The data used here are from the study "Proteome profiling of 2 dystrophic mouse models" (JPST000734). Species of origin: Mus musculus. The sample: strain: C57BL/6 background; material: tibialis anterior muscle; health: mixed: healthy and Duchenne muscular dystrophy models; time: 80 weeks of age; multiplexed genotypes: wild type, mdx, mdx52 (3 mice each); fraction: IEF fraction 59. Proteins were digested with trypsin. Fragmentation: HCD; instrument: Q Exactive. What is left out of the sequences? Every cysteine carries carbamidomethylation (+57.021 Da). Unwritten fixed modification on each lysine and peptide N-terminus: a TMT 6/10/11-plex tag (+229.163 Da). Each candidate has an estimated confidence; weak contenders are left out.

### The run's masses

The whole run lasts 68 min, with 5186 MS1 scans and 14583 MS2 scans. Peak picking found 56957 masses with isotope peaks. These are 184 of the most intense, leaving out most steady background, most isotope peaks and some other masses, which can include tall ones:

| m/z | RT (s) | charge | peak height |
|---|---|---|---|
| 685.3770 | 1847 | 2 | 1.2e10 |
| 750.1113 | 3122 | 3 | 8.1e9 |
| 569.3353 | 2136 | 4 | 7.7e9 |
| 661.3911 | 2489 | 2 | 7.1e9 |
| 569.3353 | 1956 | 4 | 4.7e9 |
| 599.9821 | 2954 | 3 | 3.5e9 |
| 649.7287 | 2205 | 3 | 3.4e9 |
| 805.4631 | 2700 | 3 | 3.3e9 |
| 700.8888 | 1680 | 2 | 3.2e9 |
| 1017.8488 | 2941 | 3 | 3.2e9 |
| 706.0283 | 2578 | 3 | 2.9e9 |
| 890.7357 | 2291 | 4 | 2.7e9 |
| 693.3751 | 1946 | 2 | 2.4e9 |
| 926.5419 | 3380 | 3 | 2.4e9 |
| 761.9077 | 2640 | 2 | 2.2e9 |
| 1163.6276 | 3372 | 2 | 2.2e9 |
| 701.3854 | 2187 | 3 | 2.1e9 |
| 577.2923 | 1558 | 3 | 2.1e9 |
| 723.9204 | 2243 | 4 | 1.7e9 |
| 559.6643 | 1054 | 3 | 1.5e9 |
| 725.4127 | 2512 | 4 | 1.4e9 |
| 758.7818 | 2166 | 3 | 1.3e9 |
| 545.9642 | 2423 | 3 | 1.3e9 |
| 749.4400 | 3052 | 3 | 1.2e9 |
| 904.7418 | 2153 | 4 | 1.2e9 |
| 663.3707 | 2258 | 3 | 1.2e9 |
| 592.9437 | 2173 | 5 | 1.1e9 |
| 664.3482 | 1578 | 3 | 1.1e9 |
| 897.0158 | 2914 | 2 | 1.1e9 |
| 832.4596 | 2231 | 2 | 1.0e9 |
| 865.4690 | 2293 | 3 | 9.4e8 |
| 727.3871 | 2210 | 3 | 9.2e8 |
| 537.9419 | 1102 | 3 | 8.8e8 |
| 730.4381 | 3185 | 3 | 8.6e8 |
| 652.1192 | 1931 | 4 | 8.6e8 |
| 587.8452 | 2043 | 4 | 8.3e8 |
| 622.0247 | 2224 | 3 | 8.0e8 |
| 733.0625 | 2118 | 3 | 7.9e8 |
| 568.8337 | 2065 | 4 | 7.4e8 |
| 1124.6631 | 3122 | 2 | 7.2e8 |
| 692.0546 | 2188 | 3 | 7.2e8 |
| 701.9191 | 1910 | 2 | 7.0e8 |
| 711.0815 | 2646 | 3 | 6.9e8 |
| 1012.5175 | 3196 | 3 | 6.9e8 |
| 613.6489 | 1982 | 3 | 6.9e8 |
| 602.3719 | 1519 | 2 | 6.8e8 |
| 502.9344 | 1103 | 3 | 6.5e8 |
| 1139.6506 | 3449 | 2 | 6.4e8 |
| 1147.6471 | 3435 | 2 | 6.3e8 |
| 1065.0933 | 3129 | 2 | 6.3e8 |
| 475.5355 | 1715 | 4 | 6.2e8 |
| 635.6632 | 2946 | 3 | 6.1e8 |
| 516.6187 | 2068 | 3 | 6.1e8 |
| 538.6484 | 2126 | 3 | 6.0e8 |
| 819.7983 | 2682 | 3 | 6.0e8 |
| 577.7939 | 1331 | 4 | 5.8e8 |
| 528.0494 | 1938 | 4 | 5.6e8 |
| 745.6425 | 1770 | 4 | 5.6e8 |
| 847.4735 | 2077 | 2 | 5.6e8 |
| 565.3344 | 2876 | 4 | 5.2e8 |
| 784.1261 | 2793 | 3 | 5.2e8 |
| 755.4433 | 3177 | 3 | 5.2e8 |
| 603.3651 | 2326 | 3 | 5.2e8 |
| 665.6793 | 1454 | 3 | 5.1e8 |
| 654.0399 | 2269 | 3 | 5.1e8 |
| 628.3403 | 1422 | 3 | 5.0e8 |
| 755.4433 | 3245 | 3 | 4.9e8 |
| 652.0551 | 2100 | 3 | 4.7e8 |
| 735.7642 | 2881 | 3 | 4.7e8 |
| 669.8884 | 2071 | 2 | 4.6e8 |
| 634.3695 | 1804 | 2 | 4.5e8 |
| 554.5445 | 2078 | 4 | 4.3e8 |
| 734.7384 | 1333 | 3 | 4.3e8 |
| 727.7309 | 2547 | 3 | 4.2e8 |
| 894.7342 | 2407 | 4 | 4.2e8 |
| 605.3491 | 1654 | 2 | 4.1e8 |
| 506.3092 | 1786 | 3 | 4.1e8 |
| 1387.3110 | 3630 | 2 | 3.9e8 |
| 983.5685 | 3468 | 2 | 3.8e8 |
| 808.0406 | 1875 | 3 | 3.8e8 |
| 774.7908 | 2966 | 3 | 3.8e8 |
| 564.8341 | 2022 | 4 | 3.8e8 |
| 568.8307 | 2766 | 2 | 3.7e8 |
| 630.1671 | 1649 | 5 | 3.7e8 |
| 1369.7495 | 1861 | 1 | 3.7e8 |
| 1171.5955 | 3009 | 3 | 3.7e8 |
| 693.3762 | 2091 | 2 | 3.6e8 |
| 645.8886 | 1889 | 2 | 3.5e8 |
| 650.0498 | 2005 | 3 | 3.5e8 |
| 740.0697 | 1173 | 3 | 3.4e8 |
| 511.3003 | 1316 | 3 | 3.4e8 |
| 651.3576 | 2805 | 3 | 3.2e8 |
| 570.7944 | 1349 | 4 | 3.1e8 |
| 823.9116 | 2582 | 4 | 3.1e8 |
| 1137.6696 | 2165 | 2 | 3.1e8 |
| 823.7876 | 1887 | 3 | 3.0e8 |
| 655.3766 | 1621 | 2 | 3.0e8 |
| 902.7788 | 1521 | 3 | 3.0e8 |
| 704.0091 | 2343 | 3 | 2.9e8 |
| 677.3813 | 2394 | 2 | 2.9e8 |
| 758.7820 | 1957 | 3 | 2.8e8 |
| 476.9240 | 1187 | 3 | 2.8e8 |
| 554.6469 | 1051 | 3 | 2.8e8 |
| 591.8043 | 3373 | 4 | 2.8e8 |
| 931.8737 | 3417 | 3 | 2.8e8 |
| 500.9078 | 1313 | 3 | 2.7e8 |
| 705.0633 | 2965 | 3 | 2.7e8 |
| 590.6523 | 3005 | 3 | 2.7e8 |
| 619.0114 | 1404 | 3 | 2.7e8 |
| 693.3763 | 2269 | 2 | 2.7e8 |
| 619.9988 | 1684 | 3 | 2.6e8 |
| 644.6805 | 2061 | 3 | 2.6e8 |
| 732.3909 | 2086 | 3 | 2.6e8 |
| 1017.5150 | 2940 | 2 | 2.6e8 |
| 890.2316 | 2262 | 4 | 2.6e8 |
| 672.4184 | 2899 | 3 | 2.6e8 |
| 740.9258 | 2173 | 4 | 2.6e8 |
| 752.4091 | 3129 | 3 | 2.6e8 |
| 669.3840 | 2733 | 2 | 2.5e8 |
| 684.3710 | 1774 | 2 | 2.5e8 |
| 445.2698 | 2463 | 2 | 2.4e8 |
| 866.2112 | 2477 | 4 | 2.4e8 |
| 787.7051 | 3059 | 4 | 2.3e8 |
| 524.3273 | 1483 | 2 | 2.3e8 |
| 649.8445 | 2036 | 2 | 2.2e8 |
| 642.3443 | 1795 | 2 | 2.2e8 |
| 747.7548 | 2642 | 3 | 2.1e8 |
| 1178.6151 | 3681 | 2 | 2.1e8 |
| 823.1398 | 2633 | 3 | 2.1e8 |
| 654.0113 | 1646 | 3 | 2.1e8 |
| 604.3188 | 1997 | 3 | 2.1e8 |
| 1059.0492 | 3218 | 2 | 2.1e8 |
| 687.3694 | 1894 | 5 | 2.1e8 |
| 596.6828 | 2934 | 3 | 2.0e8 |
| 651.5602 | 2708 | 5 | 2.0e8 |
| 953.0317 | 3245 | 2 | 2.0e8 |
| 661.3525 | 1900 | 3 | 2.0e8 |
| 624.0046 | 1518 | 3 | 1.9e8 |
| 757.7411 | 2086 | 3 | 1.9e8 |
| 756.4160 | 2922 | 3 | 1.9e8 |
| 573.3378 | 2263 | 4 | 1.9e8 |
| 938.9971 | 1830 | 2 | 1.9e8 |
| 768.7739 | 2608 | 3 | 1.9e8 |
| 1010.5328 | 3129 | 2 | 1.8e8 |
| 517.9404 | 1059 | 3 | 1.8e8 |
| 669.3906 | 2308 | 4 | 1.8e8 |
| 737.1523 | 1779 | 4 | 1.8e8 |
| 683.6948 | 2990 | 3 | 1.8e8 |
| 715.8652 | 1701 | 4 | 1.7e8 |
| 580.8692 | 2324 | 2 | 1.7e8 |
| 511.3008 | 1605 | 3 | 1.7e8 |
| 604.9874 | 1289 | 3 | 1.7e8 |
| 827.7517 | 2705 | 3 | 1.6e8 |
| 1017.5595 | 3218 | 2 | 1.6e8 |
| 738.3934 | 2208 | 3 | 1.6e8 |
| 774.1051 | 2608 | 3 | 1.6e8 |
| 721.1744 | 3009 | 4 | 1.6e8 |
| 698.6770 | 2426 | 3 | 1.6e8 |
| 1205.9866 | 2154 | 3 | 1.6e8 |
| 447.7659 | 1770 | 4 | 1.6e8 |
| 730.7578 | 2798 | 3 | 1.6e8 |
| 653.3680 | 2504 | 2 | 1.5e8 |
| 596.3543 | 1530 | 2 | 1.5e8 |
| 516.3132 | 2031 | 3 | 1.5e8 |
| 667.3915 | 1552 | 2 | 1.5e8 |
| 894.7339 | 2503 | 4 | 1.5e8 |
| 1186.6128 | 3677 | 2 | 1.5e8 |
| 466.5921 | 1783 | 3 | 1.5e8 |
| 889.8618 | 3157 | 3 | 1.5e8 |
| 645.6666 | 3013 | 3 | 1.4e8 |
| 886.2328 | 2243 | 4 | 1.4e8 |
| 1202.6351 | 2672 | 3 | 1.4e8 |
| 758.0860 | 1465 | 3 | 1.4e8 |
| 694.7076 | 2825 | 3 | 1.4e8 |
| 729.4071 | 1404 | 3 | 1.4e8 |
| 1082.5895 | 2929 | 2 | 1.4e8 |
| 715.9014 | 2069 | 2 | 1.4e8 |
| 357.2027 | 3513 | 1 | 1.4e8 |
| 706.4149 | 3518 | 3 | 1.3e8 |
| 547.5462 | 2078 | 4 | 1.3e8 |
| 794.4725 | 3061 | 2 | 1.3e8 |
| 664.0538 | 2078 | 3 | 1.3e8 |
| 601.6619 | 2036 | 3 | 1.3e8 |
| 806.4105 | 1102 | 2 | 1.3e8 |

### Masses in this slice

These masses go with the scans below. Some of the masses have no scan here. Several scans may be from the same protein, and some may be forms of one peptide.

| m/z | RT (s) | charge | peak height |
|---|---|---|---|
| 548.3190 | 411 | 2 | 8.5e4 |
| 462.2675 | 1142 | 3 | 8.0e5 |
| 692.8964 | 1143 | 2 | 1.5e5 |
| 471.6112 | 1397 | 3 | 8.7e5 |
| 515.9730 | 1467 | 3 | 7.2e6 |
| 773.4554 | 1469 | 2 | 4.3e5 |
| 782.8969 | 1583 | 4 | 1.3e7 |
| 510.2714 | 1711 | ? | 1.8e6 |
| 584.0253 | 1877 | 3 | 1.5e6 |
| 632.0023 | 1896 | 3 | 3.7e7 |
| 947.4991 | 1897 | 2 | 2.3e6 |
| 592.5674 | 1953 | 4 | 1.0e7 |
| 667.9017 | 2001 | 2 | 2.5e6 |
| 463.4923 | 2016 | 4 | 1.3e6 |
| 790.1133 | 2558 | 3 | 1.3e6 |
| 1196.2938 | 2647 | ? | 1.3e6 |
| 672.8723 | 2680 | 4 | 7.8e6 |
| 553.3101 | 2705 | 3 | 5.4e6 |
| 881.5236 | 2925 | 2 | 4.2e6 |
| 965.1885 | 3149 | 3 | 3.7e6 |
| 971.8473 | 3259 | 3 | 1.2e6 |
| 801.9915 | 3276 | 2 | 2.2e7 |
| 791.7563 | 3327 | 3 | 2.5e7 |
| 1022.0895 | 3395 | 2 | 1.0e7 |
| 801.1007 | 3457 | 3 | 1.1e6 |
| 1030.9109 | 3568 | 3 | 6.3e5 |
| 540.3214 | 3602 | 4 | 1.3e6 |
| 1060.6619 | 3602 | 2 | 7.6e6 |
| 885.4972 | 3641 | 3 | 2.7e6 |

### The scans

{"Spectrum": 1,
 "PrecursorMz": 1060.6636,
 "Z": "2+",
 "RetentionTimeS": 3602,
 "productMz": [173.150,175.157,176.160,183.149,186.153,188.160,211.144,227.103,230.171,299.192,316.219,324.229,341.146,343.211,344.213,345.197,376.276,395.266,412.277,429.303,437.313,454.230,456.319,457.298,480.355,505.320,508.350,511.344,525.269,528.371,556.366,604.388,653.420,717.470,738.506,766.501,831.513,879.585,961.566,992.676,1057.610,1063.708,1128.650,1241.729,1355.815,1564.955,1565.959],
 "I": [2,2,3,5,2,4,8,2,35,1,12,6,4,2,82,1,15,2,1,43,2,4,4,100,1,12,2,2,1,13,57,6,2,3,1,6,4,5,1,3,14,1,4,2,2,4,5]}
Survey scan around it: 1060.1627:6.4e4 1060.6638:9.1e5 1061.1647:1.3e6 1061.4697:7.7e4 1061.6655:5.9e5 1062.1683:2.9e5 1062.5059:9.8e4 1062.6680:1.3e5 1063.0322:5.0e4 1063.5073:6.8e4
Candidates:
#1 NLVPLLLAPENLVEK (0.99)
Source protein: Atlastin-2 (Atl2, Q6PA06)
Annotated peaks: 183.149 PL-CO internal; 211.144 PL internal; 227.103 PE internal; 230.171 intact tag; 316.219 a1; 324.229 PLL internal; 341.146 PEN internal; 344.213 b1; 376.276 y1; 395.266 LLAP internal; 429.303 a2; 437.313 PLLL internal; 454.230 PENL internal; 457.298 b2; 505.320 y2; 508.350 PLLLA internal; 528.371 a3; 556.366 b3; 604.388 y3; 653.420 b4; 717.470 y4; 738.506 a5; 766.501 b5; 831.513 y5; 879.585 b6; 992.676 b7; 1057.610 y7; 1063.708 b8; 1128.650 y8; 1241.729 y9; 1564.955 y12; 1565.959 y12 isotope

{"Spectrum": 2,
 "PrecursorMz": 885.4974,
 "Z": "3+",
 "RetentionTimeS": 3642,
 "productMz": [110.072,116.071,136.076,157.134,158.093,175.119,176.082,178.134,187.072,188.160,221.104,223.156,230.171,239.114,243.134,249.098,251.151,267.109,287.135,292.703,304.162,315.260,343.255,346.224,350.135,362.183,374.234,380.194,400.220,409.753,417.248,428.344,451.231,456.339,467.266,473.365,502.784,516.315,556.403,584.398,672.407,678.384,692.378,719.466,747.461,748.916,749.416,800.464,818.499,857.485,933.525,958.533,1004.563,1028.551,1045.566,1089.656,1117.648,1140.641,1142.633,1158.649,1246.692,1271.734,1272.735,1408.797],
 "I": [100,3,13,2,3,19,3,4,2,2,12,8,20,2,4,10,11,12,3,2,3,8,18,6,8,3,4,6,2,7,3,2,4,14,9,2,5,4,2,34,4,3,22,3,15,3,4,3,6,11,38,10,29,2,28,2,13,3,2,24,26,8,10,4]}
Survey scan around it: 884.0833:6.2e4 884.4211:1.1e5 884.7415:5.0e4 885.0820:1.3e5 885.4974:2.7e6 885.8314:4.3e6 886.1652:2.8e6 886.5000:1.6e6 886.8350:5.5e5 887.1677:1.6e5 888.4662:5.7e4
Candidates:
#1 LLQYADALEHLLSTGQGVVLER (0.99)
Source protein: NADH dehydrogenase [ubiquinone] 1 alpha subcomplex subunit 10, mitochondrial (Ndufa10, Q99LC3)
Annotated peaks: 110.072 H immonium; 136.076 Y immonium; 158.093 y1-NH3; 175.119 y1; 187.072 AD internal; 223.156 HL-CO internal; 230.171 intact tag; 239.114 EH-CO internal; 243.134 LE internal; 249.098 EH-H2O internal; 251.151 HL internal; 267.109 EH internal; 287.135 y2-NH3; 304.162 y2; 315.260 a1; 343.255 b1; 350.135 YAD internal; 362.183 LEH-H2O internal; 380.194 LEH internal; 400.220 y3-NH3; 417.248 y3; 428.344 a2; 451.231 ALEH internal; 456.339 b2; 516.315 y4; 556.403 a3; 584.398 b3; 672.407 y6; 692.378 b10++; 719.466 a4; 747.461 b4; 748.916 b11++; 749.416 b11++ isotope; 800.464 y7; 818.499 b5; 857.485 y8; 933.525 b6; 958.533 y9; 1004.563 b7; 1045.566 y10; 1089.656 a8; 1117.648 b8; 1140.641 y11-H2O; 1158.649 y11; 1246.692 b9; 1271.734 y12; 1272.735 y12 isotope; 1408.797 y13

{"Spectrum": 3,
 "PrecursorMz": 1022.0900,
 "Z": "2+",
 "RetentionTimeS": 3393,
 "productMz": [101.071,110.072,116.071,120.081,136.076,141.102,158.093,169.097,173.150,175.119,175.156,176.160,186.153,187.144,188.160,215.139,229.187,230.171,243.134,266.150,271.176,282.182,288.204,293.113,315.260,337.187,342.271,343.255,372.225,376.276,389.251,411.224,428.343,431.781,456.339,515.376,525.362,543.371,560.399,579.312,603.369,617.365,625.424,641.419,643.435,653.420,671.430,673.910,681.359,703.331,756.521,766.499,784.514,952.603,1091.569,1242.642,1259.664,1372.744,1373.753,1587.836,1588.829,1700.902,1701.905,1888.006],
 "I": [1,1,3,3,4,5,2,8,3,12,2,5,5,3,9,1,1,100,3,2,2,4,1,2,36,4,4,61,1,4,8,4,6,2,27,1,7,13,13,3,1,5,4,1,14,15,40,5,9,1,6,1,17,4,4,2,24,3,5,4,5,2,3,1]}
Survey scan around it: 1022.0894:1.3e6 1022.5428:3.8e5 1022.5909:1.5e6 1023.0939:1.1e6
Candidates:
#1 IISQLPAPALEYETLR (0.99)
Source protein: Dystonin (Dst, Q91ZU6)
Annotated peaks: 101.071 Q immonium; 136.076 Y immonium; 141.102 PA-CO internal; 158.093 y1-NH3; 169.097 PA internal; 175.119 y1; 187.144 TL-CO internal; 215.139 TL internal; 230.171 intact tag; 243.134 LE internal; 266.150 PAP internal; 271.176 y2-NH3; 282.182 LPA internal; 288.204 y2; 293.113 EY internal; 315.260 a1; 337.187 PAPA internal; 343.255 b1; 372.225 y3-NH3; 389.251 y3; 411.224 PALE internal; 428.343 a2; 456.339 b2; 515.376 a3; 525.362 b3-H2O; 543.371 b3; 579.312 PAPALE internal; 643.435 a4; 653.420 b4-H2O; 671.430 b4; 681.359 y5; 703.331 PALEYE internal; 756.521 a5; 766.499 b5-H2O; 784.514 b5; 952.603 b7; 1091.569 y9; 1242.642 y11-NH3; 1259.664 y11; 1372.744 y12; 1587.836 y14; 1588.829 y14 isotope

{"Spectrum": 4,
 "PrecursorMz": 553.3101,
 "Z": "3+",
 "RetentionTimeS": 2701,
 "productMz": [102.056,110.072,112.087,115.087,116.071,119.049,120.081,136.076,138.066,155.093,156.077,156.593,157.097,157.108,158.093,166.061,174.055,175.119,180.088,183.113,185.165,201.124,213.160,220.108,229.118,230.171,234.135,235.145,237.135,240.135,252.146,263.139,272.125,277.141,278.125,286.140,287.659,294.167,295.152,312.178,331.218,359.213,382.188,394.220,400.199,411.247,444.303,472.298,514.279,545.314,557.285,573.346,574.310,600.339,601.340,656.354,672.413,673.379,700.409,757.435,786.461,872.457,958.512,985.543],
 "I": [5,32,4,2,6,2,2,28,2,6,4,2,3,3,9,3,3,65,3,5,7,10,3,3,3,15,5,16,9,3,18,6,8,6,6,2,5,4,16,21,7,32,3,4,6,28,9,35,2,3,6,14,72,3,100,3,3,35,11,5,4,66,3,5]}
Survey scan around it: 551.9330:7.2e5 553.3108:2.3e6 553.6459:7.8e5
Candidates:
#1 ELEVGDIVYVHR (0.99)
Source protein: Chondroitin sulfate proteoglycan 4 (Cspg4, Q8VHY0)
Annotated peaks: 102.056 E immonium; 110.072 H immonium; 112.087 R-NH3 immonium; 136.076 Y immonium; 156.593 y2++; 157.097 VG internal; 157.108 y1-H2O; 158.093 y1-NH3; 175.119 y1; 185.165 IV-CO internal; 201.124 EV-CO internal; 213.160 IV internal; 229.118 EV internal; 230.171 intact tag; 235.145 VY-CO internal; 237.135 VH internal; 263.139 VY internal; 272.125 VGD internal; 286.140 EVG internal; 287.659 y4++; 294.167 y2-H2O; 295.152 y2-NH3; 312.178 y2; 331.218 a1; 359.213 b1; 394.220 y3-NH3; 400.199 YVH internal; 411.247 y3; 444.303 a2; 472.298 b2; 557.285 y4-NH3; 573.346 a3; 574.310 y4; 601.340 b3; 656.354 y5-NH3; 672.413 a4; 673.379 y5; 700.409 b4; 757.435 b5; 786.461 y6; 872.457 b6; 958.512 y8; 985.543 b7

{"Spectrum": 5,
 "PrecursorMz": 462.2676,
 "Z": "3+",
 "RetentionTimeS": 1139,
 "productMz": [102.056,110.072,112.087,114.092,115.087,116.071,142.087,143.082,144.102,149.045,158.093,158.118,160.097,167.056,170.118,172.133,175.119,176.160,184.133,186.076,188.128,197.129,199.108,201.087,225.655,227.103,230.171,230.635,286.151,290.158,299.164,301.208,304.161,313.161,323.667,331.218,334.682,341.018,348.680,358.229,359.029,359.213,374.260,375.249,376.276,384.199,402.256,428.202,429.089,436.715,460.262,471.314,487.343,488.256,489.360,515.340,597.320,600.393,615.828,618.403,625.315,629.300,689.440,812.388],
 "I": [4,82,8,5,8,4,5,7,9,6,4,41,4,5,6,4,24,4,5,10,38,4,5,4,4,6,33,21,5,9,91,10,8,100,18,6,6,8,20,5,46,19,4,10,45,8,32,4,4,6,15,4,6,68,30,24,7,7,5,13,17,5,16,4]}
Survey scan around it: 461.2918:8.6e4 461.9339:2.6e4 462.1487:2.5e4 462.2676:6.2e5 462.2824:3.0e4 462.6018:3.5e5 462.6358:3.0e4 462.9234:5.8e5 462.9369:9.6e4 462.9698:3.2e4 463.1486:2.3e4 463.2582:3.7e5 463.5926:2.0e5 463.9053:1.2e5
Candidates:
#1 EEHAAELK (0.99)
Source protein: GRIP1-associated protein 1 (Gripap1, Q8VD04)
Annotated peaks: 102.056 E immonium; 110.072 H immonium; 115.087 AA-CO internal; 143.082 AA internal; 201.087 AE internal; 230.171 intact tag; 313.161 b3++; 331.218 a1; 348.680 b4++; 359.213 b1; 376.276 y1; 384.199 b5++; 460.262 a2; 488.256 b2; 489.360 y2; 597.320 a3; 600.393 y3-H2O; 618.403 y3; 625.315 b3; 689.440 y4

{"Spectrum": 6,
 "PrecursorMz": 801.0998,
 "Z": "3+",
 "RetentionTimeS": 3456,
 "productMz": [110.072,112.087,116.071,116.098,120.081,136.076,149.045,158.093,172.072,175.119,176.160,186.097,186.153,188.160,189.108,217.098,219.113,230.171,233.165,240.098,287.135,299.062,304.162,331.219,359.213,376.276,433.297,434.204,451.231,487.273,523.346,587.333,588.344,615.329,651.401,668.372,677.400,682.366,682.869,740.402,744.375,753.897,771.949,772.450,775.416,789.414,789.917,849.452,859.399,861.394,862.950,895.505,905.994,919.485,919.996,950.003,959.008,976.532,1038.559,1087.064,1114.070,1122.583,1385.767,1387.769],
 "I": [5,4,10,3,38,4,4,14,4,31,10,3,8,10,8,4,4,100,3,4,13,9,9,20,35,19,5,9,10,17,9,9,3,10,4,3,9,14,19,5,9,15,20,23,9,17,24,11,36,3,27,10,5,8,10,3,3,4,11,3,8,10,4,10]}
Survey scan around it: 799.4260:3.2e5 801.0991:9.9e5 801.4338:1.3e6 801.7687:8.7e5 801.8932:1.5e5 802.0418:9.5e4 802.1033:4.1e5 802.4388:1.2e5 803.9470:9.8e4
Candidates: unidentified

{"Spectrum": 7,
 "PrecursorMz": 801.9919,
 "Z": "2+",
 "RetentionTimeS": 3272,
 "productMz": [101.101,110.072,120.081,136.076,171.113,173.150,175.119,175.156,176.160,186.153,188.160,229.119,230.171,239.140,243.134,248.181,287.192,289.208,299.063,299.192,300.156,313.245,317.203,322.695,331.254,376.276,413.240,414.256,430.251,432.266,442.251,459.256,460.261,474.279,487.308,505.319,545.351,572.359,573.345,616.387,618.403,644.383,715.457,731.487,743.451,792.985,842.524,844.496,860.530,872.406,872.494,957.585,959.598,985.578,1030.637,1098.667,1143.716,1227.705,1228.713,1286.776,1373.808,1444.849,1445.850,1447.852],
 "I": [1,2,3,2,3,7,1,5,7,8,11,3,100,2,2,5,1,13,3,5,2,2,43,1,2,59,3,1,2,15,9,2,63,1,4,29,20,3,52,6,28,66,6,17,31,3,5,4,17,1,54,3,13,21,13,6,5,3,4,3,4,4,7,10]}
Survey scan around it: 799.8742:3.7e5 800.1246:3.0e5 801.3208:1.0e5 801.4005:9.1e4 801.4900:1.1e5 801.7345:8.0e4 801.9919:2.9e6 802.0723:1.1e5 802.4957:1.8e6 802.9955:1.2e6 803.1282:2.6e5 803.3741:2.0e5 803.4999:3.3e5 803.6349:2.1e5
Candidates:
#1 SE[Methyl]LAVEILEK (0.90)
Source protein: Myomesin-1 (Myom1, Q62234)
Annotated peaks: 171.113 AV internal; 229.119 VE internal; 230.171 intact tag; 243.134 EI internal; 289.208 a1; 300.156 AVE internal; 317.203 b1; 376.276 y1; 413.240 LAVE internal; 432.266 a2; 442.251 b2-H2O; 460.261 b2; 487.308 y2-H2O; 505.319 y2; 545.351 a3; 572.359 y8++; 573.345 b3; 616.387 a4; 618.403 y3; 644.383 b4; 715.457 a5; 731.487 y4; 743.451 b5; 792.985 precursor-H2O++; 842.524 y5-H2O; 844.496 a6; 860.530 y5; 872.494 b6; 957.585 a7; 959.598 y6; 985.578 b7; 1030.637 y7; 1098.667 b8; 1143.716 y8; 1227.705 b9; 1228.713 b9 isotope; 1286.776 y9

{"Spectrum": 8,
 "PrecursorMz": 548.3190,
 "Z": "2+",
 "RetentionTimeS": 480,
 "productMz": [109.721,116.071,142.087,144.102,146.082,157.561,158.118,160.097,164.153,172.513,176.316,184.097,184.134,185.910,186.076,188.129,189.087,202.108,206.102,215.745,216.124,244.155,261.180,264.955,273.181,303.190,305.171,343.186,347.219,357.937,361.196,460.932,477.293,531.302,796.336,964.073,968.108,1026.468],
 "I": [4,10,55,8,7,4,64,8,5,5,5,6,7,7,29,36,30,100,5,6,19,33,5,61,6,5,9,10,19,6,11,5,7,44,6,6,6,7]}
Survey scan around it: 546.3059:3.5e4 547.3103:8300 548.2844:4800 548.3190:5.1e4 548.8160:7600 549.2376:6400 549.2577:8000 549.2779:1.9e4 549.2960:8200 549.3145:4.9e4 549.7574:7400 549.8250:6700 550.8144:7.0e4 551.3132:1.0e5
Candidates: unidentified

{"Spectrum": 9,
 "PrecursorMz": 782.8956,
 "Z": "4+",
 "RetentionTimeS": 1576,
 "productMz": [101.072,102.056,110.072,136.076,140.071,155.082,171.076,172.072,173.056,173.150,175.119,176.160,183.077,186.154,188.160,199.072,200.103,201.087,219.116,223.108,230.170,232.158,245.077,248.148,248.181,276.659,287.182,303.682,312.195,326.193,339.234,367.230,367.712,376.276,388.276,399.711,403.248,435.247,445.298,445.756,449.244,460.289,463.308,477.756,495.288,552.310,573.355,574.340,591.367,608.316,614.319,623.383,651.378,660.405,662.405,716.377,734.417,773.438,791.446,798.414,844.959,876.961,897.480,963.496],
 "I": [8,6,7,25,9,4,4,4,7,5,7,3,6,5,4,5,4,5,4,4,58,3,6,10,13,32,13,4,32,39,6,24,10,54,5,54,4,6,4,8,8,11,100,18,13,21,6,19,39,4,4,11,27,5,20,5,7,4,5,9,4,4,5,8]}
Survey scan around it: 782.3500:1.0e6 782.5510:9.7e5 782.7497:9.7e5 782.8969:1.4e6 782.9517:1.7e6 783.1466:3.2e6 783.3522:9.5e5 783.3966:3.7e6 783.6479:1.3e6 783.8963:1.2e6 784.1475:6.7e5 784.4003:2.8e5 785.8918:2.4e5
Candidates:
#1 HQGVM[Oxidation]VGMGQKDCYVGDEAQSK at M+1 (0.95)
Source protein: Beta-actin-like protein 2 (Actbl2, Q8BFZ3)
Annotated peaks: 101.072 Q immonium; 102.056 E immonium; 110.072 H immonium; 136.076 Y immonium; 173.056 GD internal; 183.077 EA-H2O internal; 200.103 AQ internal; 201.087 EA internal; 230.170 intact tag; 232.158 y2++; 245.077 DE internal; 248.148 b2++; 276.659 b3++; 287.182 y3-H2O++; 326.193 b4++; 339.234 a1; 367.230 b1; 376.276 y1; 399.711 b5++; 445.298 y2-H2O; 449.244 b6++; 463.308 y2; 477.756 b7++; 495.288 b2; 552.310 b3; 573.355 y3-H2O; 574.340 y3-NH3; 591.367 y3; 623.383 a4; 651.378 b4; 662.405 y4; 734.417 b5-CH4SO; 773.438 y5-H2O; 791.446 y5; 798.414 b5; 897.480 b6; 963.496 y7

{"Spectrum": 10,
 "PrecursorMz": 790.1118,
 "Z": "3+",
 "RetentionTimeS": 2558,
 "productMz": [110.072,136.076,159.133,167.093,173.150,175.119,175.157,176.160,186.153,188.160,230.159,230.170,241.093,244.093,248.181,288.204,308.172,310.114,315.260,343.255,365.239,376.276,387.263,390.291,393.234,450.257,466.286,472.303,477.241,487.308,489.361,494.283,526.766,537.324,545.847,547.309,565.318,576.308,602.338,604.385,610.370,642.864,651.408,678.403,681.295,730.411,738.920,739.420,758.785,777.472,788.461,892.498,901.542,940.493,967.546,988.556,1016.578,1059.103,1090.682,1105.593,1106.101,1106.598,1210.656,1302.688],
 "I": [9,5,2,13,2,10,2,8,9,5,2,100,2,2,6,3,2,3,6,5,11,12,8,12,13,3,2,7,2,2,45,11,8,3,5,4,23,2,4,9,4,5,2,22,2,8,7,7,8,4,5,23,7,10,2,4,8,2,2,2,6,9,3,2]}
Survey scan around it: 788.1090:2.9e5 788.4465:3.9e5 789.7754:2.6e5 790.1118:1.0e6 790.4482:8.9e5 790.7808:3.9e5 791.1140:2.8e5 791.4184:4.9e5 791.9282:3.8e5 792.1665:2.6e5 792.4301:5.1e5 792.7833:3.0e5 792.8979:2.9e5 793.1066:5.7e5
Candidates: unknown

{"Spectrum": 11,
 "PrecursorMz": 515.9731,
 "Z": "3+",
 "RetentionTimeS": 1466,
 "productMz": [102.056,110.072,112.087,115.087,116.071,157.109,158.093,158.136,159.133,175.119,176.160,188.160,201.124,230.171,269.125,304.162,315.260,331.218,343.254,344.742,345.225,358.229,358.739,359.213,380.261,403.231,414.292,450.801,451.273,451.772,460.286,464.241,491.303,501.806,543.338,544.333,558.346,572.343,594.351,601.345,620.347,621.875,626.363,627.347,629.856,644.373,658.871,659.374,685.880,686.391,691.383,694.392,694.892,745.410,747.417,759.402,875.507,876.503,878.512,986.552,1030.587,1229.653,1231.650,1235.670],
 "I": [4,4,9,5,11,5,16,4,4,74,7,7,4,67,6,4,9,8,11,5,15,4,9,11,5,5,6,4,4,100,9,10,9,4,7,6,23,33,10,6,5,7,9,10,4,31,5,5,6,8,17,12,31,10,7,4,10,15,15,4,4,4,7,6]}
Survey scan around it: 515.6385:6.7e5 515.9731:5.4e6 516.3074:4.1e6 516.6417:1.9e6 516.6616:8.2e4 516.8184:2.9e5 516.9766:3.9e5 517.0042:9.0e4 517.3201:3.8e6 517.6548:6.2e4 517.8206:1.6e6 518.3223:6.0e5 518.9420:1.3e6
Candidates:
#1 EKADQLVER (0.99)
Source protein: Dystonin (Dst, Q91ZU6)
Annotated peaks: 102.056 E immonium; 112.087 R-NH3 immonium; 157.109 y1-H2O; 158.093 y1-NH3; 175.119 y1; 230.171 intact tag; 304.162 y2; 331.218 a1; 358.739 b2++; 359.213 b1; 403.231 y3; 451.772 b4++; 544.333 KAD internal; 572.343 b6++; 594.351 y8++; 621.875 b7++; 626.363 y5-H2O; 627.347 y5-NH3; 644.373 y5; 759.402 y6; 1030.587 b5

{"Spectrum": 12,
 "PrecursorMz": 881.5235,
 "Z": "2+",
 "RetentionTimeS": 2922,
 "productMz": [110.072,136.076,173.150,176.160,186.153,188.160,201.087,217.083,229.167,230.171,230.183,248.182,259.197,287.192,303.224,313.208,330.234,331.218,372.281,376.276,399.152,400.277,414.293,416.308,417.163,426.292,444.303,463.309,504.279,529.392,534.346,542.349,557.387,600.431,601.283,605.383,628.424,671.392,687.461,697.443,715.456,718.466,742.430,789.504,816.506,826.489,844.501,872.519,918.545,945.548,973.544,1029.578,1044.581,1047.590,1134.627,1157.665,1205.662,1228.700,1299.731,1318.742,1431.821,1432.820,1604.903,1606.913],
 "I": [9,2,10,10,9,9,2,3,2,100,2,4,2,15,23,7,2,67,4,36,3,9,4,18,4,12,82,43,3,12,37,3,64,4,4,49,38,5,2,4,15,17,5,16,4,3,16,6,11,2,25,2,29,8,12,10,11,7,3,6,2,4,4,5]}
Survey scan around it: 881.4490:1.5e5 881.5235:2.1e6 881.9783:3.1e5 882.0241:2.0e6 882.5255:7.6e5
Candidates:
#1 TLLASEEAIAASK (0.99)
Source protein: Myomesin-1 (Myom1, Q62234)
Annotated peaks: 201.087 EA internal; 217.083 SE internal; 230.171 intact tag; 303.224 a1; 331.218 b1; 376.276 y1; 416.308 a2; 417.163 ASEE internal; 426.292 b2-H2O; 444.303 b2; 463.309 y2; 529.392 a3; 534.346 y3; 557.387 b3; 600.431 a4; 605.383 y4; 628.424 b4; 687.461 a5; 697.443 b5-H2O; 715.456 b5; 718.466 y5; 789.504 y6; 816.506 a6; 826.489 b6-H2O; 844.501 b6; 872.519 precursor-H2O++; 918.545 y7; 945.548 a7; 973.544 b7; 1029.578 y8-H2O; 1044.581 b8; 1047.590 y8; 1134.627 y9; 1157.665 b9; 1205.662 y10; 1228.700 b10; 1299.731 b11; 1318.742 y11; 1431.821 y12

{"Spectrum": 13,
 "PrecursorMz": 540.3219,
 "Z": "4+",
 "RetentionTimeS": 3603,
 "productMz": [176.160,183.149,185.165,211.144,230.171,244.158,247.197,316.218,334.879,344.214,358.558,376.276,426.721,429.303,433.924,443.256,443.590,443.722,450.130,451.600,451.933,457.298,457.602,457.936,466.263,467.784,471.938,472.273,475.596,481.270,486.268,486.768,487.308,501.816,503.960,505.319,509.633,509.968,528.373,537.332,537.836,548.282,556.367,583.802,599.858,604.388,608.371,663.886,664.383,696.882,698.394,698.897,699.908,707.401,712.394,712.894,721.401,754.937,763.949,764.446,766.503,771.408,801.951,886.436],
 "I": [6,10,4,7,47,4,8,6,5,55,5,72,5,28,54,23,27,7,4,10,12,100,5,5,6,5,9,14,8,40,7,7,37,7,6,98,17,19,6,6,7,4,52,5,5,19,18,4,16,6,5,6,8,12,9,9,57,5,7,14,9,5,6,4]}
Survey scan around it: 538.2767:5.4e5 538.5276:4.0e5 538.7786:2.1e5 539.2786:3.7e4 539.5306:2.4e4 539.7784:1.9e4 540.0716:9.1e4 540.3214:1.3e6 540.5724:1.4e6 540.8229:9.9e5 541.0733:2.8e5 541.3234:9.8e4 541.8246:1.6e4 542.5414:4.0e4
Against scan 1, this peptide measures about 37.95 Da heavier. Shared peaks include scan 1's b1, b2, b3, b5, y1, y2 and y3.
Candidates:
#1 NLVPLLLAPENLVEK plus a calcium ion in place of two protons (+37.947 Da), site not determined (0.90)
Source protein: Atlastin-2 (Atl2, Q6PA06)
Annotated peaks: 183.149 PL-CO internal; 211.144 PL internal; 230.171 intact tag; 244.158 y2-H2O++; 316.218 a1; 344.214 b1; 376.276 y1; 429.303 a2; 450.130 APE[Cation:Ca]N internal; 457.298 b2; 487.308 y2-H2O; 505.319 y2; 528.373 a3; 548.282 y7++; 556.367 b3; 583.802 y8++; 604.388 y3; 696.882 y10++; 766.503 b5; 801.951 y12++

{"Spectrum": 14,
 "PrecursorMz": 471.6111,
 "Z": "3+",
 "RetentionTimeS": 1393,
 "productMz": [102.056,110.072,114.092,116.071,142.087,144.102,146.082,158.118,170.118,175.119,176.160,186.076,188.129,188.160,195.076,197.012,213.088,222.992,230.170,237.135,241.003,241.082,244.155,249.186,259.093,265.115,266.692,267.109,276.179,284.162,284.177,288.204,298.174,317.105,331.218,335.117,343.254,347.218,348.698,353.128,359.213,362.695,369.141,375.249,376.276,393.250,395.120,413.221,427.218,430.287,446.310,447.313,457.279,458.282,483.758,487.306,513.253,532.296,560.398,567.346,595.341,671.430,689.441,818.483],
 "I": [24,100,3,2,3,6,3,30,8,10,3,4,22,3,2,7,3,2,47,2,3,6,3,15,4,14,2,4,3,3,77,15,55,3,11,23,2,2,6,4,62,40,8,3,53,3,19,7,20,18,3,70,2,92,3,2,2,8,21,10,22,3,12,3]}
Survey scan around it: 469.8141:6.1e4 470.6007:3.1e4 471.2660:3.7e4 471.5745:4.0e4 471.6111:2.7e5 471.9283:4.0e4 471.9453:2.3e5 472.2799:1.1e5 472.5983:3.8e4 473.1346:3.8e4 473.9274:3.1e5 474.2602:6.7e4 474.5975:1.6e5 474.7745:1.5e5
Candidates:
#1 EVHEELAK (0.99)
Source protein: Zinc finger MYM-type protein 4 (Zmym4, A2A791)
Annotated peaks: 102.056 E immonium; 110.072 H immonium; 230.170 intact tag; 237.135 VH internal; 241.082 EE-H2O internal; 259.093 EE internal; 267.109 HE internal; 298.174 b3++; 331.218 a1; 359.213 b1; 362.695 b4++; 376.276 y1; 427.218 b5++; 430.287 a2; 447.313 y2; 458.282 b2; 483.758 b6++; 560.398 y3; 567.346 a3; 595.341 b3; 671.430 y4-H2O; 689.441 y4; 818.483 y5

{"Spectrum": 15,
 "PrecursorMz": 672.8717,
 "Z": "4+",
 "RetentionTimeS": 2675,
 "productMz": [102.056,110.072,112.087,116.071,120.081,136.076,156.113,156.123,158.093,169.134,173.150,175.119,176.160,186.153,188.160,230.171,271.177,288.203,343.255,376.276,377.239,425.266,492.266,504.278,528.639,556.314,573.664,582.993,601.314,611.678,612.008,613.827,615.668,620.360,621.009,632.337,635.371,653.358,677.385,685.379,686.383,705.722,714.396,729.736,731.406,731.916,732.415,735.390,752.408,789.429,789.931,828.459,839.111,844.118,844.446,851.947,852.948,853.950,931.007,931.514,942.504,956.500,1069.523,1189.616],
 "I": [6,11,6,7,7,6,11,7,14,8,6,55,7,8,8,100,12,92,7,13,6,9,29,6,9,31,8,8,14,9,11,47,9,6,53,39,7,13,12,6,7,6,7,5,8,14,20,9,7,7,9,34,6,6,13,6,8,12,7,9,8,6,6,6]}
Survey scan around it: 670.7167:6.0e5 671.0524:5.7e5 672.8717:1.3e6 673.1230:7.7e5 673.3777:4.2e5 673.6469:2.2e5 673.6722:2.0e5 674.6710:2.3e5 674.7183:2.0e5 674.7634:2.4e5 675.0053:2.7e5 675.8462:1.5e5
Candidates:
#1 FDKFN[Deamidated]DKYNPVGASELR (0.95)
Source protein: AMP deaminase 1 (Ampd1, Q3V1D3)
Annotated peaks: 102.056 E immonium; 112.087 R-NH3 immonium; 120.081 F immonium; 136.076 Y immonium; 158.093 y1-NH3; 175.119 y1; 230.171 intact tag; 271.177 y2-NH3; 288.203 y2; 377.239 b1; 425.266 b3++; 492.266 b2; 504.278 y4; 528.639 b7+++; 556.314 b5++; 582.993 b8+++; 613.827 b6++; 620.360 DKF internal; 621.009 b9+++; 632.337 y6; 635.371 KYN internal; 653.358 b10+++; 686.383 b11+++; 731.406 y7; 731.916 y11++; 732.415 y11++ isotope; 735.390 DKFN[Deamidated] internal; 789.429 y12++; 789.931 y12++ isotope; 828.459 y8; 931.007 b9++; 931.514 b9++ isotope; 942.504 y9

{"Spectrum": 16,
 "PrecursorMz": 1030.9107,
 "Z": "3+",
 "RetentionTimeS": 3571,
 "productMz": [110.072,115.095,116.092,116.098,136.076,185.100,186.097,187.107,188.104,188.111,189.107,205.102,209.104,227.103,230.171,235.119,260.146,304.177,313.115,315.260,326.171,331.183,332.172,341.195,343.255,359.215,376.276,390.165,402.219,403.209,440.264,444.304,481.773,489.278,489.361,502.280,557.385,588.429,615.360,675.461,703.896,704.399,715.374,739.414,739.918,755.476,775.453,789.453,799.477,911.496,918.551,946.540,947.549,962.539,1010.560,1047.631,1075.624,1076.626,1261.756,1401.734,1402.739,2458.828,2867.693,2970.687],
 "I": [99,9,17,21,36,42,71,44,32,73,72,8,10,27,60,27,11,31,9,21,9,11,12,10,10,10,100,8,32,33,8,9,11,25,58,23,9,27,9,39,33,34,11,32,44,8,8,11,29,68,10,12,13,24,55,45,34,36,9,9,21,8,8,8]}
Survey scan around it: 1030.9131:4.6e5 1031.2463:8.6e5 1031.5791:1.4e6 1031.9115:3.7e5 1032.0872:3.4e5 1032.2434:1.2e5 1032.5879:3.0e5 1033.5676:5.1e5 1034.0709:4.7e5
Candidates:
#1 LTLP[Oxidation]EYLPPHAVIYIDVPVPEVQSR (0.75)
Source protein: NADH dehydrogenase [ubiquinone] 1 alpha subcomplex subunit 10, mitochondrial (Ndufa10, Q99LC3), if the peptide is right
Annotated peaks: 110.072 H immonium; 136.076 Y immonium; 230.171 intact tag; 315.260 a1; 326.171 VPE internal; 332.172 PPH internal; 343.255 b1; 403.209 PPHA internal; 444.304 b2; 489.278 y4; 502.280 PPHAV internal; 557.385 b3; 615.360 PPHAVI internal; 703.896 b10++; 704.399 b10++ isotope; 715.374 y6; 739.414 b11++; 739.918 b11++ isotope; 799.477 b5; 911.496 y8; 962.539 b6; 1010.560 y9; 1047.631 a7; 1075.624 b7; 1076.626 b7 isotope; 1401.734 y12

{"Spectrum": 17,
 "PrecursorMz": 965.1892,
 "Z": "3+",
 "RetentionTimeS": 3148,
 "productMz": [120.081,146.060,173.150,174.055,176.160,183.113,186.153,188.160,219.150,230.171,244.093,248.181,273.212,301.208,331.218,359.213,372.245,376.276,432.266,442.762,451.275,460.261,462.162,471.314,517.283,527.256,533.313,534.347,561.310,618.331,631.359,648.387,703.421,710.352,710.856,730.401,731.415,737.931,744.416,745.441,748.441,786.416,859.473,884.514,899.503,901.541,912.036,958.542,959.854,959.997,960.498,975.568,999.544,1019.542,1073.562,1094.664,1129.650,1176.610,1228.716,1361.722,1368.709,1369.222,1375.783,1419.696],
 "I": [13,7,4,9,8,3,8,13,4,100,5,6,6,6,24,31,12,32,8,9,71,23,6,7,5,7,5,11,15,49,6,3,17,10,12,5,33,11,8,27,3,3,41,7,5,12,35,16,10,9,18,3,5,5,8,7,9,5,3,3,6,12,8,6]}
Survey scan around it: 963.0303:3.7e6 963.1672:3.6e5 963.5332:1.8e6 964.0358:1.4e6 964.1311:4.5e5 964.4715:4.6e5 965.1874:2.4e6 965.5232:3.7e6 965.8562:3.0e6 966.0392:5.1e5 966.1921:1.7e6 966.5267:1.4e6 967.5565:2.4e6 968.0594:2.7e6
Candidates:
#1 ETTGIQVW[Dioxidation]NEVFVIDRPNGTK (0.90)
Source protein: Atlastin-2 (Atl2, Q6PA06)
Annotated peaks: 120.081 F immonium; 230.171 intact tag; 244.093 NE internal; 331.218 a1; 359.213 b1; 376.276 y1; 432.266 a2; 442.762 y6-NH3++; 451.275 y6++; 460.261 b2; 462.162 W[Dioxidation]NE internal; 533.313 a3; 534.347 y3; 561.310 b3; 618.331 b4; 631.359 y4-NH3; 648.387 y4; 703.421 a5; 731.415 b5; 737.931 y11++; 745.441 y5; 859.473 b6; 884.514 y6-NH3; 901.541 y6; 958.542 b7; 959.997 y14-NH3++; 960.498 y14-NH3++ isotope; 999.544 y7-NH3; 1073.562 y16-NH3++; 1129.650 y8; 1176.610 b8; 1228.716 y9; 1375.783 y10; 1419.696 b10

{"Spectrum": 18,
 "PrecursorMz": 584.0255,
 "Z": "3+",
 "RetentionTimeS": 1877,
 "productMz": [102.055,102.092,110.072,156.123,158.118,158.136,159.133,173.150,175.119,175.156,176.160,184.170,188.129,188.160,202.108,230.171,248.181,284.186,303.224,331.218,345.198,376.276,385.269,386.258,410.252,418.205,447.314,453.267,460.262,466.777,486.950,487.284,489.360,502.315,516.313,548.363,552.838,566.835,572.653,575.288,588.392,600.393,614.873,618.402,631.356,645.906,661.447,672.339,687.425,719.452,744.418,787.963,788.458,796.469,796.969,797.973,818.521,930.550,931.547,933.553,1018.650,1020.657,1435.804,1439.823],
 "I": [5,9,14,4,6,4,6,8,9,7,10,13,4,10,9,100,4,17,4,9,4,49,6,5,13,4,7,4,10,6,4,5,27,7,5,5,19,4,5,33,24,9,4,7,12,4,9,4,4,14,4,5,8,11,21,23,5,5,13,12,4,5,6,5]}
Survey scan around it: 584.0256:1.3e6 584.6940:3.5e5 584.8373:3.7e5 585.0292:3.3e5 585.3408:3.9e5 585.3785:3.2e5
Candidates:
#1 TEDKVTELK (0.99)
Source protein: Serine/threonine-protein kinase WNK1 (Wnk1, P83741)
Annotated peaks: 102.055 E immonium; 230.171 intact tag; 303.224 a1; 331.218 b1; 376.276 y1; 460.262 b2; 466.777 b4++; 489.360 y2; 516.313 b5++; 566.835 b6++; 575.288 b3; 588.392 y6++; 600.393 y3-H2O; 618.402 y3; 631.356 b7++; 645.906 y7++; 687.425 KVTE internal; 719.452 y4; 818.521 y5

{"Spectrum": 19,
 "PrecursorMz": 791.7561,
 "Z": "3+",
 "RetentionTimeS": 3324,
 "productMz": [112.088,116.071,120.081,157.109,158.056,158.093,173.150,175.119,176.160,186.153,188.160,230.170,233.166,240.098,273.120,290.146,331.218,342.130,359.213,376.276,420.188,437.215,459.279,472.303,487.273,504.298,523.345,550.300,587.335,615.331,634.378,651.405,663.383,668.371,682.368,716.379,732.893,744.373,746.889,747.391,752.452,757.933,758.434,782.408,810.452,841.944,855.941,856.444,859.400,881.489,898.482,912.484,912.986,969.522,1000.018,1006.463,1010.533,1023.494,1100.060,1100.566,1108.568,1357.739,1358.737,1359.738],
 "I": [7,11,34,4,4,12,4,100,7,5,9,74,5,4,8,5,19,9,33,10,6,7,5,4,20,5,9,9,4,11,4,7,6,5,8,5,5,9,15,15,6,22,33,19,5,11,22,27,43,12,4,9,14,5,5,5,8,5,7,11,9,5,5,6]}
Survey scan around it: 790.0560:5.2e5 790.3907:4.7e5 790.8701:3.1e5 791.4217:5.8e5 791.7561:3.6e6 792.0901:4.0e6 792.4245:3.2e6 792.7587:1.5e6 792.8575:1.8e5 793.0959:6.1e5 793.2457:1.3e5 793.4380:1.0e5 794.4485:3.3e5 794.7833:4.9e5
Candidates:
#1 EQQEDFKEAFLLFDR (0.99)
Source protein: Myosin light chain 1/3, skeletal muscle isoform (Myl1, P05977)
Annotated peaks: 112.088 R-NH3 immonium; 120.081 F immonium; 157.109 y1-H2O; 158.093 y1-NH3; 175.119 y1; 230.170 intact tag; 273.120 y2-NH3; 290.146 y2; 331.218 a1; 359.213 b1; 420.188 y3-NH3; 437.215 y3; 459.279 a2; 487.273 b2; 550.300 y4; 587.335 a3; 615.331 b3; 634.378 FKE internal; 663.383 y5; 682.368 b7++; 716.379 a4; 744.373 b4; 746.889 b8++; 747.391 b8++ isotope; 757.933 y10++; 758.434 y10++ isotope; 782.408 b9++; 810.452 y6; 855.941 b10++; 856.444 b10++ isotope; 859.400 b5; 881.489 y7; 912.484 b11++; 912.986 b11++ isotope; 1006.463 b6; 1010.533 y8

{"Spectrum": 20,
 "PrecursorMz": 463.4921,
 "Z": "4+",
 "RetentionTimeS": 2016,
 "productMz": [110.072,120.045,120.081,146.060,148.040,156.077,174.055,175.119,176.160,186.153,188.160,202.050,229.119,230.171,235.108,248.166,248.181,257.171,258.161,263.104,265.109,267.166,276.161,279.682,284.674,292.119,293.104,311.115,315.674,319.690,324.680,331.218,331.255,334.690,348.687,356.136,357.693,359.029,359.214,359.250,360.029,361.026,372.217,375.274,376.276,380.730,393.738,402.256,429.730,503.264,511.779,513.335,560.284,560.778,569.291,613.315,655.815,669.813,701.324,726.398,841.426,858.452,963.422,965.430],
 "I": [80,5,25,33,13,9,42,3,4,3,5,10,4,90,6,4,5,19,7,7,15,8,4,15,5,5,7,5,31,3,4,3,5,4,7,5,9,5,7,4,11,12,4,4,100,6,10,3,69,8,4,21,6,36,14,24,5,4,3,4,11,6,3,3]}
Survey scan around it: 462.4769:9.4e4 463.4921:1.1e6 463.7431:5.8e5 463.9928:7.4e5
Candidates:
#1 ERDLDFDW[Dioxidation]HK (0.90)
Source protein: Dystonin (Dst, Q91ZU6)
Annotated peaks: 110.072 H immonium; 120.081 F immonium; 229.119 DL internal; 230.171 intact tag; 235.108 DF-CO internal; 257.171 y2++; 258.161 b2++; 263.104 DF internal; 315.674 b3++; 331.218 a1; 356.136 W[Dioxidation]H internal; 357.693 y3-NH3++; 359.214 b1; 359.250 y1-NH3; 372.217 b4++; 376.276 y1; 429.730 b5++; 503.264 b6++; 513.335 y2; 560.778 b7++; 613.315 b3-NH3; 669.813 b8++; 726.398 b4-NH3; 841.426 b5-NH3; 858.452 b5

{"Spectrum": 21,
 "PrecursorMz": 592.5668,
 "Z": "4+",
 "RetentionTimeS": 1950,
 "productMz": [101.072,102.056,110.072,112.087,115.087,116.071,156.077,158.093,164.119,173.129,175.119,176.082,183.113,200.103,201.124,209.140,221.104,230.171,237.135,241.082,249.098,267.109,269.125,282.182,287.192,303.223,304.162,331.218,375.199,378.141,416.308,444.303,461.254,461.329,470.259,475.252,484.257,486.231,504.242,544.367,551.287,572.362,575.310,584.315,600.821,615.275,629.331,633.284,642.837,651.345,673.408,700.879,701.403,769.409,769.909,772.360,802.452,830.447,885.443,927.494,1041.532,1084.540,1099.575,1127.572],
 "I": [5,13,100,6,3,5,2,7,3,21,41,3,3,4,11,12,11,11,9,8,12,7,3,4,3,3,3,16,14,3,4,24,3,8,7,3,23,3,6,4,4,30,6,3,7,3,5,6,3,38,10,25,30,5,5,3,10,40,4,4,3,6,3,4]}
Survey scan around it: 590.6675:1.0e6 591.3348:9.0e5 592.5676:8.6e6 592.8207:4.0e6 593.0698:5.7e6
Candidates:
#1 TLQEEHVTVAQLREEAER (0.99)
Source protein: Plectin (Plec, Q9QXS1)
Annotated peaks: 101.072 Q immonium; 102.056 E immonium; 110.072 H immonium; 112.087 R-NH3 immonium; 158.093 y1-NH3; 173.129 VT-CO internal; 175.119 y1; 183.113 VT-H2O internal; 200.103 AQ internal; 201.124 VT internal; 209.140 HV-CO internal; 230.171 intact tag; 237.135 HV internal; 249.098 EH-H2O internal; 267.109 EH internal; 303.223 a1; 304.162 y2; 331.218 b1; 375.199 y3; 416.308 a2; 444.303 b2; 475.252 b6-H2O++; 484.257 b6++; 486.231 y4-H2O; 504.242 y4; 544.367 a3; 551.287 y9++; 572.362 b3; 575.310 b8-H2O++; 584.315 b8++; 600.821 y10++; 615.275 y5-H2O; 633.284 y5; 642.837 y11-NH3++; 651.345 y11++; 673.408 a4; 700.879 y12++; 701.403 b4; 769.409 y13++; 769.909 y13++ isotope; 772.360 y6-NH3; 802.452 a5; 830.447 b5; 885.443 y7-NH3; 1084.540 y9-NH3

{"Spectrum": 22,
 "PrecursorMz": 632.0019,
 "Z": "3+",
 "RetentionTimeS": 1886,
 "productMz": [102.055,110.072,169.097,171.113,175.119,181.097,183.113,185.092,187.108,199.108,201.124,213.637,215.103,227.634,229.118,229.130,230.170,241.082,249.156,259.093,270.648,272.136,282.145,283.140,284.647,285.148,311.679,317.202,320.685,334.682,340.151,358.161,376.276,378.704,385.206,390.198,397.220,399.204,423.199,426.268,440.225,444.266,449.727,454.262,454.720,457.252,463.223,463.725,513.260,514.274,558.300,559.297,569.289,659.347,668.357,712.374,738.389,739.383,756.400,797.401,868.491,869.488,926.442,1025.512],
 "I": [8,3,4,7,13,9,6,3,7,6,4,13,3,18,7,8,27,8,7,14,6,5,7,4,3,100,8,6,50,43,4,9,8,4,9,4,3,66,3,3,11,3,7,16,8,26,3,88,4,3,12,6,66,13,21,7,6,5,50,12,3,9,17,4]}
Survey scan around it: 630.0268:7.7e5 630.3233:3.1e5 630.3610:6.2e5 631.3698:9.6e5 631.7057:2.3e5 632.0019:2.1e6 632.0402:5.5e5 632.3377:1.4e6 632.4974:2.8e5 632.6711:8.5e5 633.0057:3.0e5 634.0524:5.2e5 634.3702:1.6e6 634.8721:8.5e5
Candidates:
#1 SHDVEEVLPTTPANR (0.99)
Source protein: Alpha-sarcoglycan (Sgca, P82350)
Annotated peaks: 102.055 E immonium; 110.072 H immonium; 169.097 PA internal; 171.113 PT-CO internal; 175.119 y1; 181.097 PT-H2O internal; 187.108 DV-CO internal; 199.108 PT internal; 201.124 VE-CO internal; 215.103 DV internal; 227.634 b2++; 229.118 VE internal; 229.130 y4++; 230.170 intact tag; 241.082 EE-H2O internal; 259.093 EE internal; 270.648 y5-H2O++; 272.136 y2-NH3; 283.140 PAN internal; 285.148 b3++; 317.202 b1; 334.682 b4++; 340.151 VEE-H2O internal; 358.161 VEE internal; 378.704 y7++; 390.198 b5-H2O++; 399.204 b5++; 426.268 a2; 440.225 y4-NH3; 454.262 b2; 454.720 b6-H2O++; 457.252 y4; 463.725 b6++; 513.260 b7++; 558.300 y5; 569.289 b3; 659.347 y6; 668.357 b4; 738.389 y7-H2O; 756.400 y7; 797.401 b5; 869.488 y8; 926.442 b6; 1025.512 b7

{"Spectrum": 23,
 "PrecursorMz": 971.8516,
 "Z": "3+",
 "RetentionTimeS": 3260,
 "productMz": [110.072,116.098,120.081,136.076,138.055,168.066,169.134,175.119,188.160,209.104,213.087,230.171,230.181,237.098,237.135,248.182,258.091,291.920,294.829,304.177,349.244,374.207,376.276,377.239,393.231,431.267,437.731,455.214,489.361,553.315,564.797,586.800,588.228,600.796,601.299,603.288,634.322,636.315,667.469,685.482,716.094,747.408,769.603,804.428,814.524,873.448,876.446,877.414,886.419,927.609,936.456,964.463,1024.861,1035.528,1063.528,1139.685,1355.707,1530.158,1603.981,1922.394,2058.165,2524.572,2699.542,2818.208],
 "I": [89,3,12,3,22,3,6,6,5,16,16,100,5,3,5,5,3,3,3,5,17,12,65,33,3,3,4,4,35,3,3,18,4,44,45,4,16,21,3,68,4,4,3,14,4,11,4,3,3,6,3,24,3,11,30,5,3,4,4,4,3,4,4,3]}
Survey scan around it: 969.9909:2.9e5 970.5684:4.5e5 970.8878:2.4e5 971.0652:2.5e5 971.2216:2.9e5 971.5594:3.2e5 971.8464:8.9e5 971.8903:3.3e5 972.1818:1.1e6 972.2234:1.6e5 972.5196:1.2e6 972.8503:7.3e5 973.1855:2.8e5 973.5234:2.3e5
Candidates:
#1 FPCIGCVHAISTDSPDLEPVLK (0.99)
Source protein: Kininogen-1 (Kng1, O08677)
Annotated peaks: 110.072 H immonium; 120.081 F immonium; 209.104 HA internal; 213.087 PD internal; 230.171 intact tag; 237.135 VH internal; 258.091 PC internal; 349.244 a1; 376.276 y1; 377.239 b1; 455.214 PDLE internal; 489.361 y2; 588.228 PCIGC internal; 600.796 b8++; 601.299 b8++ isotope; 634.322 b3; 636.315 b9++; 667.469 y4-H2O; 685.482 y4; 747.408 b4; 804.428 b5; 814.524 y5; 927.609 y6; 936.456 b15++; 964.463 b6; 1035.528 a7; 1063.528 b7; 1139.685 y8

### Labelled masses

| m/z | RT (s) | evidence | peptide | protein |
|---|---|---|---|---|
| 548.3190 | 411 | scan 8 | unassigned | - |
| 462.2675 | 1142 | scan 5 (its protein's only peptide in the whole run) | EEHAAELK | Gripap1 (rests on one peptide) |
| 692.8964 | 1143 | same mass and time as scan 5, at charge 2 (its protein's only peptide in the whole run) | EEHAAELK | Gripap1 (rests on one peptide) |
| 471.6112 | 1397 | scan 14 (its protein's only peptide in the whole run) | EVHEELAK | Zmym4 (rests on one peptide) |
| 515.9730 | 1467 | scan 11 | EKADQLVER | Dst |
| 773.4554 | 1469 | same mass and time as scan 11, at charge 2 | EKADQLVER | Dst |
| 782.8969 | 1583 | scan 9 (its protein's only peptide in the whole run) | HQGVM[Oxidation]VGMGQKDCYVGDEAQSK at M+1 | Actbl2 (rests on one peptide) |
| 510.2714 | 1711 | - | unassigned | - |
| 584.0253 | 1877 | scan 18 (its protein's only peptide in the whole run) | TEDKVTELK | Wnk1 (rests on one peptide) |
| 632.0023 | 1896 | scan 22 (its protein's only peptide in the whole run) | SHDVEEVLPTTPANR | Sgca (rests on one peptide) |
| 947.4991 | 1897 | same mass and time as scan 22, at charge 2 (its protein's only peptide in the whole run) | SHDVEEVLPTTPANR | Sgca (rests on one peptide) |
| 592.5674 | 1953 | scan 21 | TLQEEHVTVAQLREEAER | Plec |
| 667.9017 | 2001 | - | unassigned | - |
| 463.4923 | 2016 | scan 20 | ERDLDFDW[Dioxidation]HK | Dst |
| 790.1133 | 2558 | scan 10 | unassigned | - |
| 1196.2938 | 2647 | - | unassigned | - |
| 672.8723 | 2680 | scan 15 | FDKFN[Deamidated]DKYNPVGASELR | Ampd1 |
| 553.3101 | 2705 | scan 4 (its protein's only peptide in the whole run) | ELEVGDIVYVHR | Cspg4 (rests on one peptide) |
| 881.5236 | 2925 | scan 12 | TLLASEEAIAASK | Myom1 |
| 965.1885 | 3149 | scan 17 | ETTGIQVW[Dioxidation]NEVFVIDRPNGTK | Atl2 |
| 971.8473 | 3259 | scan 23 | FPCIGCVHAISTDSPDLEPVLK | Kng1 |
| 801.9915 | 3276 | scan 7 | SE[Methyl]LAVEILEK | Myom1 |
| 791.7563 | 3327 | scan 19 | EQQEDFKEAFLLFDR | Myl1 |
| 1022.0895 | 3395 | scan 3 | IISQLPAPALEYETLR | Dst |
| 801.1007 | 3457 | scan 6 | unassigned | - |
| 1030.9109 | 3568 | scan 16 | LTLP[Oxidation]EYLPPHAVIYIDVPVPEVQSR (uncertain) | Ndufa10, if the peptide is right |
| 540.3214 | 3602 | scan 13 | NLVPLLLAPENLVEK and a calcium ion in place of two protons (+37.947 Da), position not fixed by the fragments | Atl2 |
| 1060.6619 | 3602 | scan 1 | NLVPLLLAPENLVEK | Atl2 |
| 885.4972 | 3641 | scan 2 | LLQYADALEHLLSTGQGVVLER | Ndufa10 |

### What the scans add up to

- Scans 1, 13 and 17: 2 peptides of Atlastin-2 (Atl2, Q6PA06). These scans cover residues 146-166 and 326-340 of its 583 residues.
- Scans 3, 11 and 20: 3 peptides of Dystonin (Dst, Q91ZU6). These scans cover residues 1251-1269 and 5781-5796 of its 7393 residues.
- Scans 7 and 12: 2 peptides of Myomesin-1 (Myom1, Q62234). These scans cover residues 181-193 and 1230-1239 of its 1667 residues.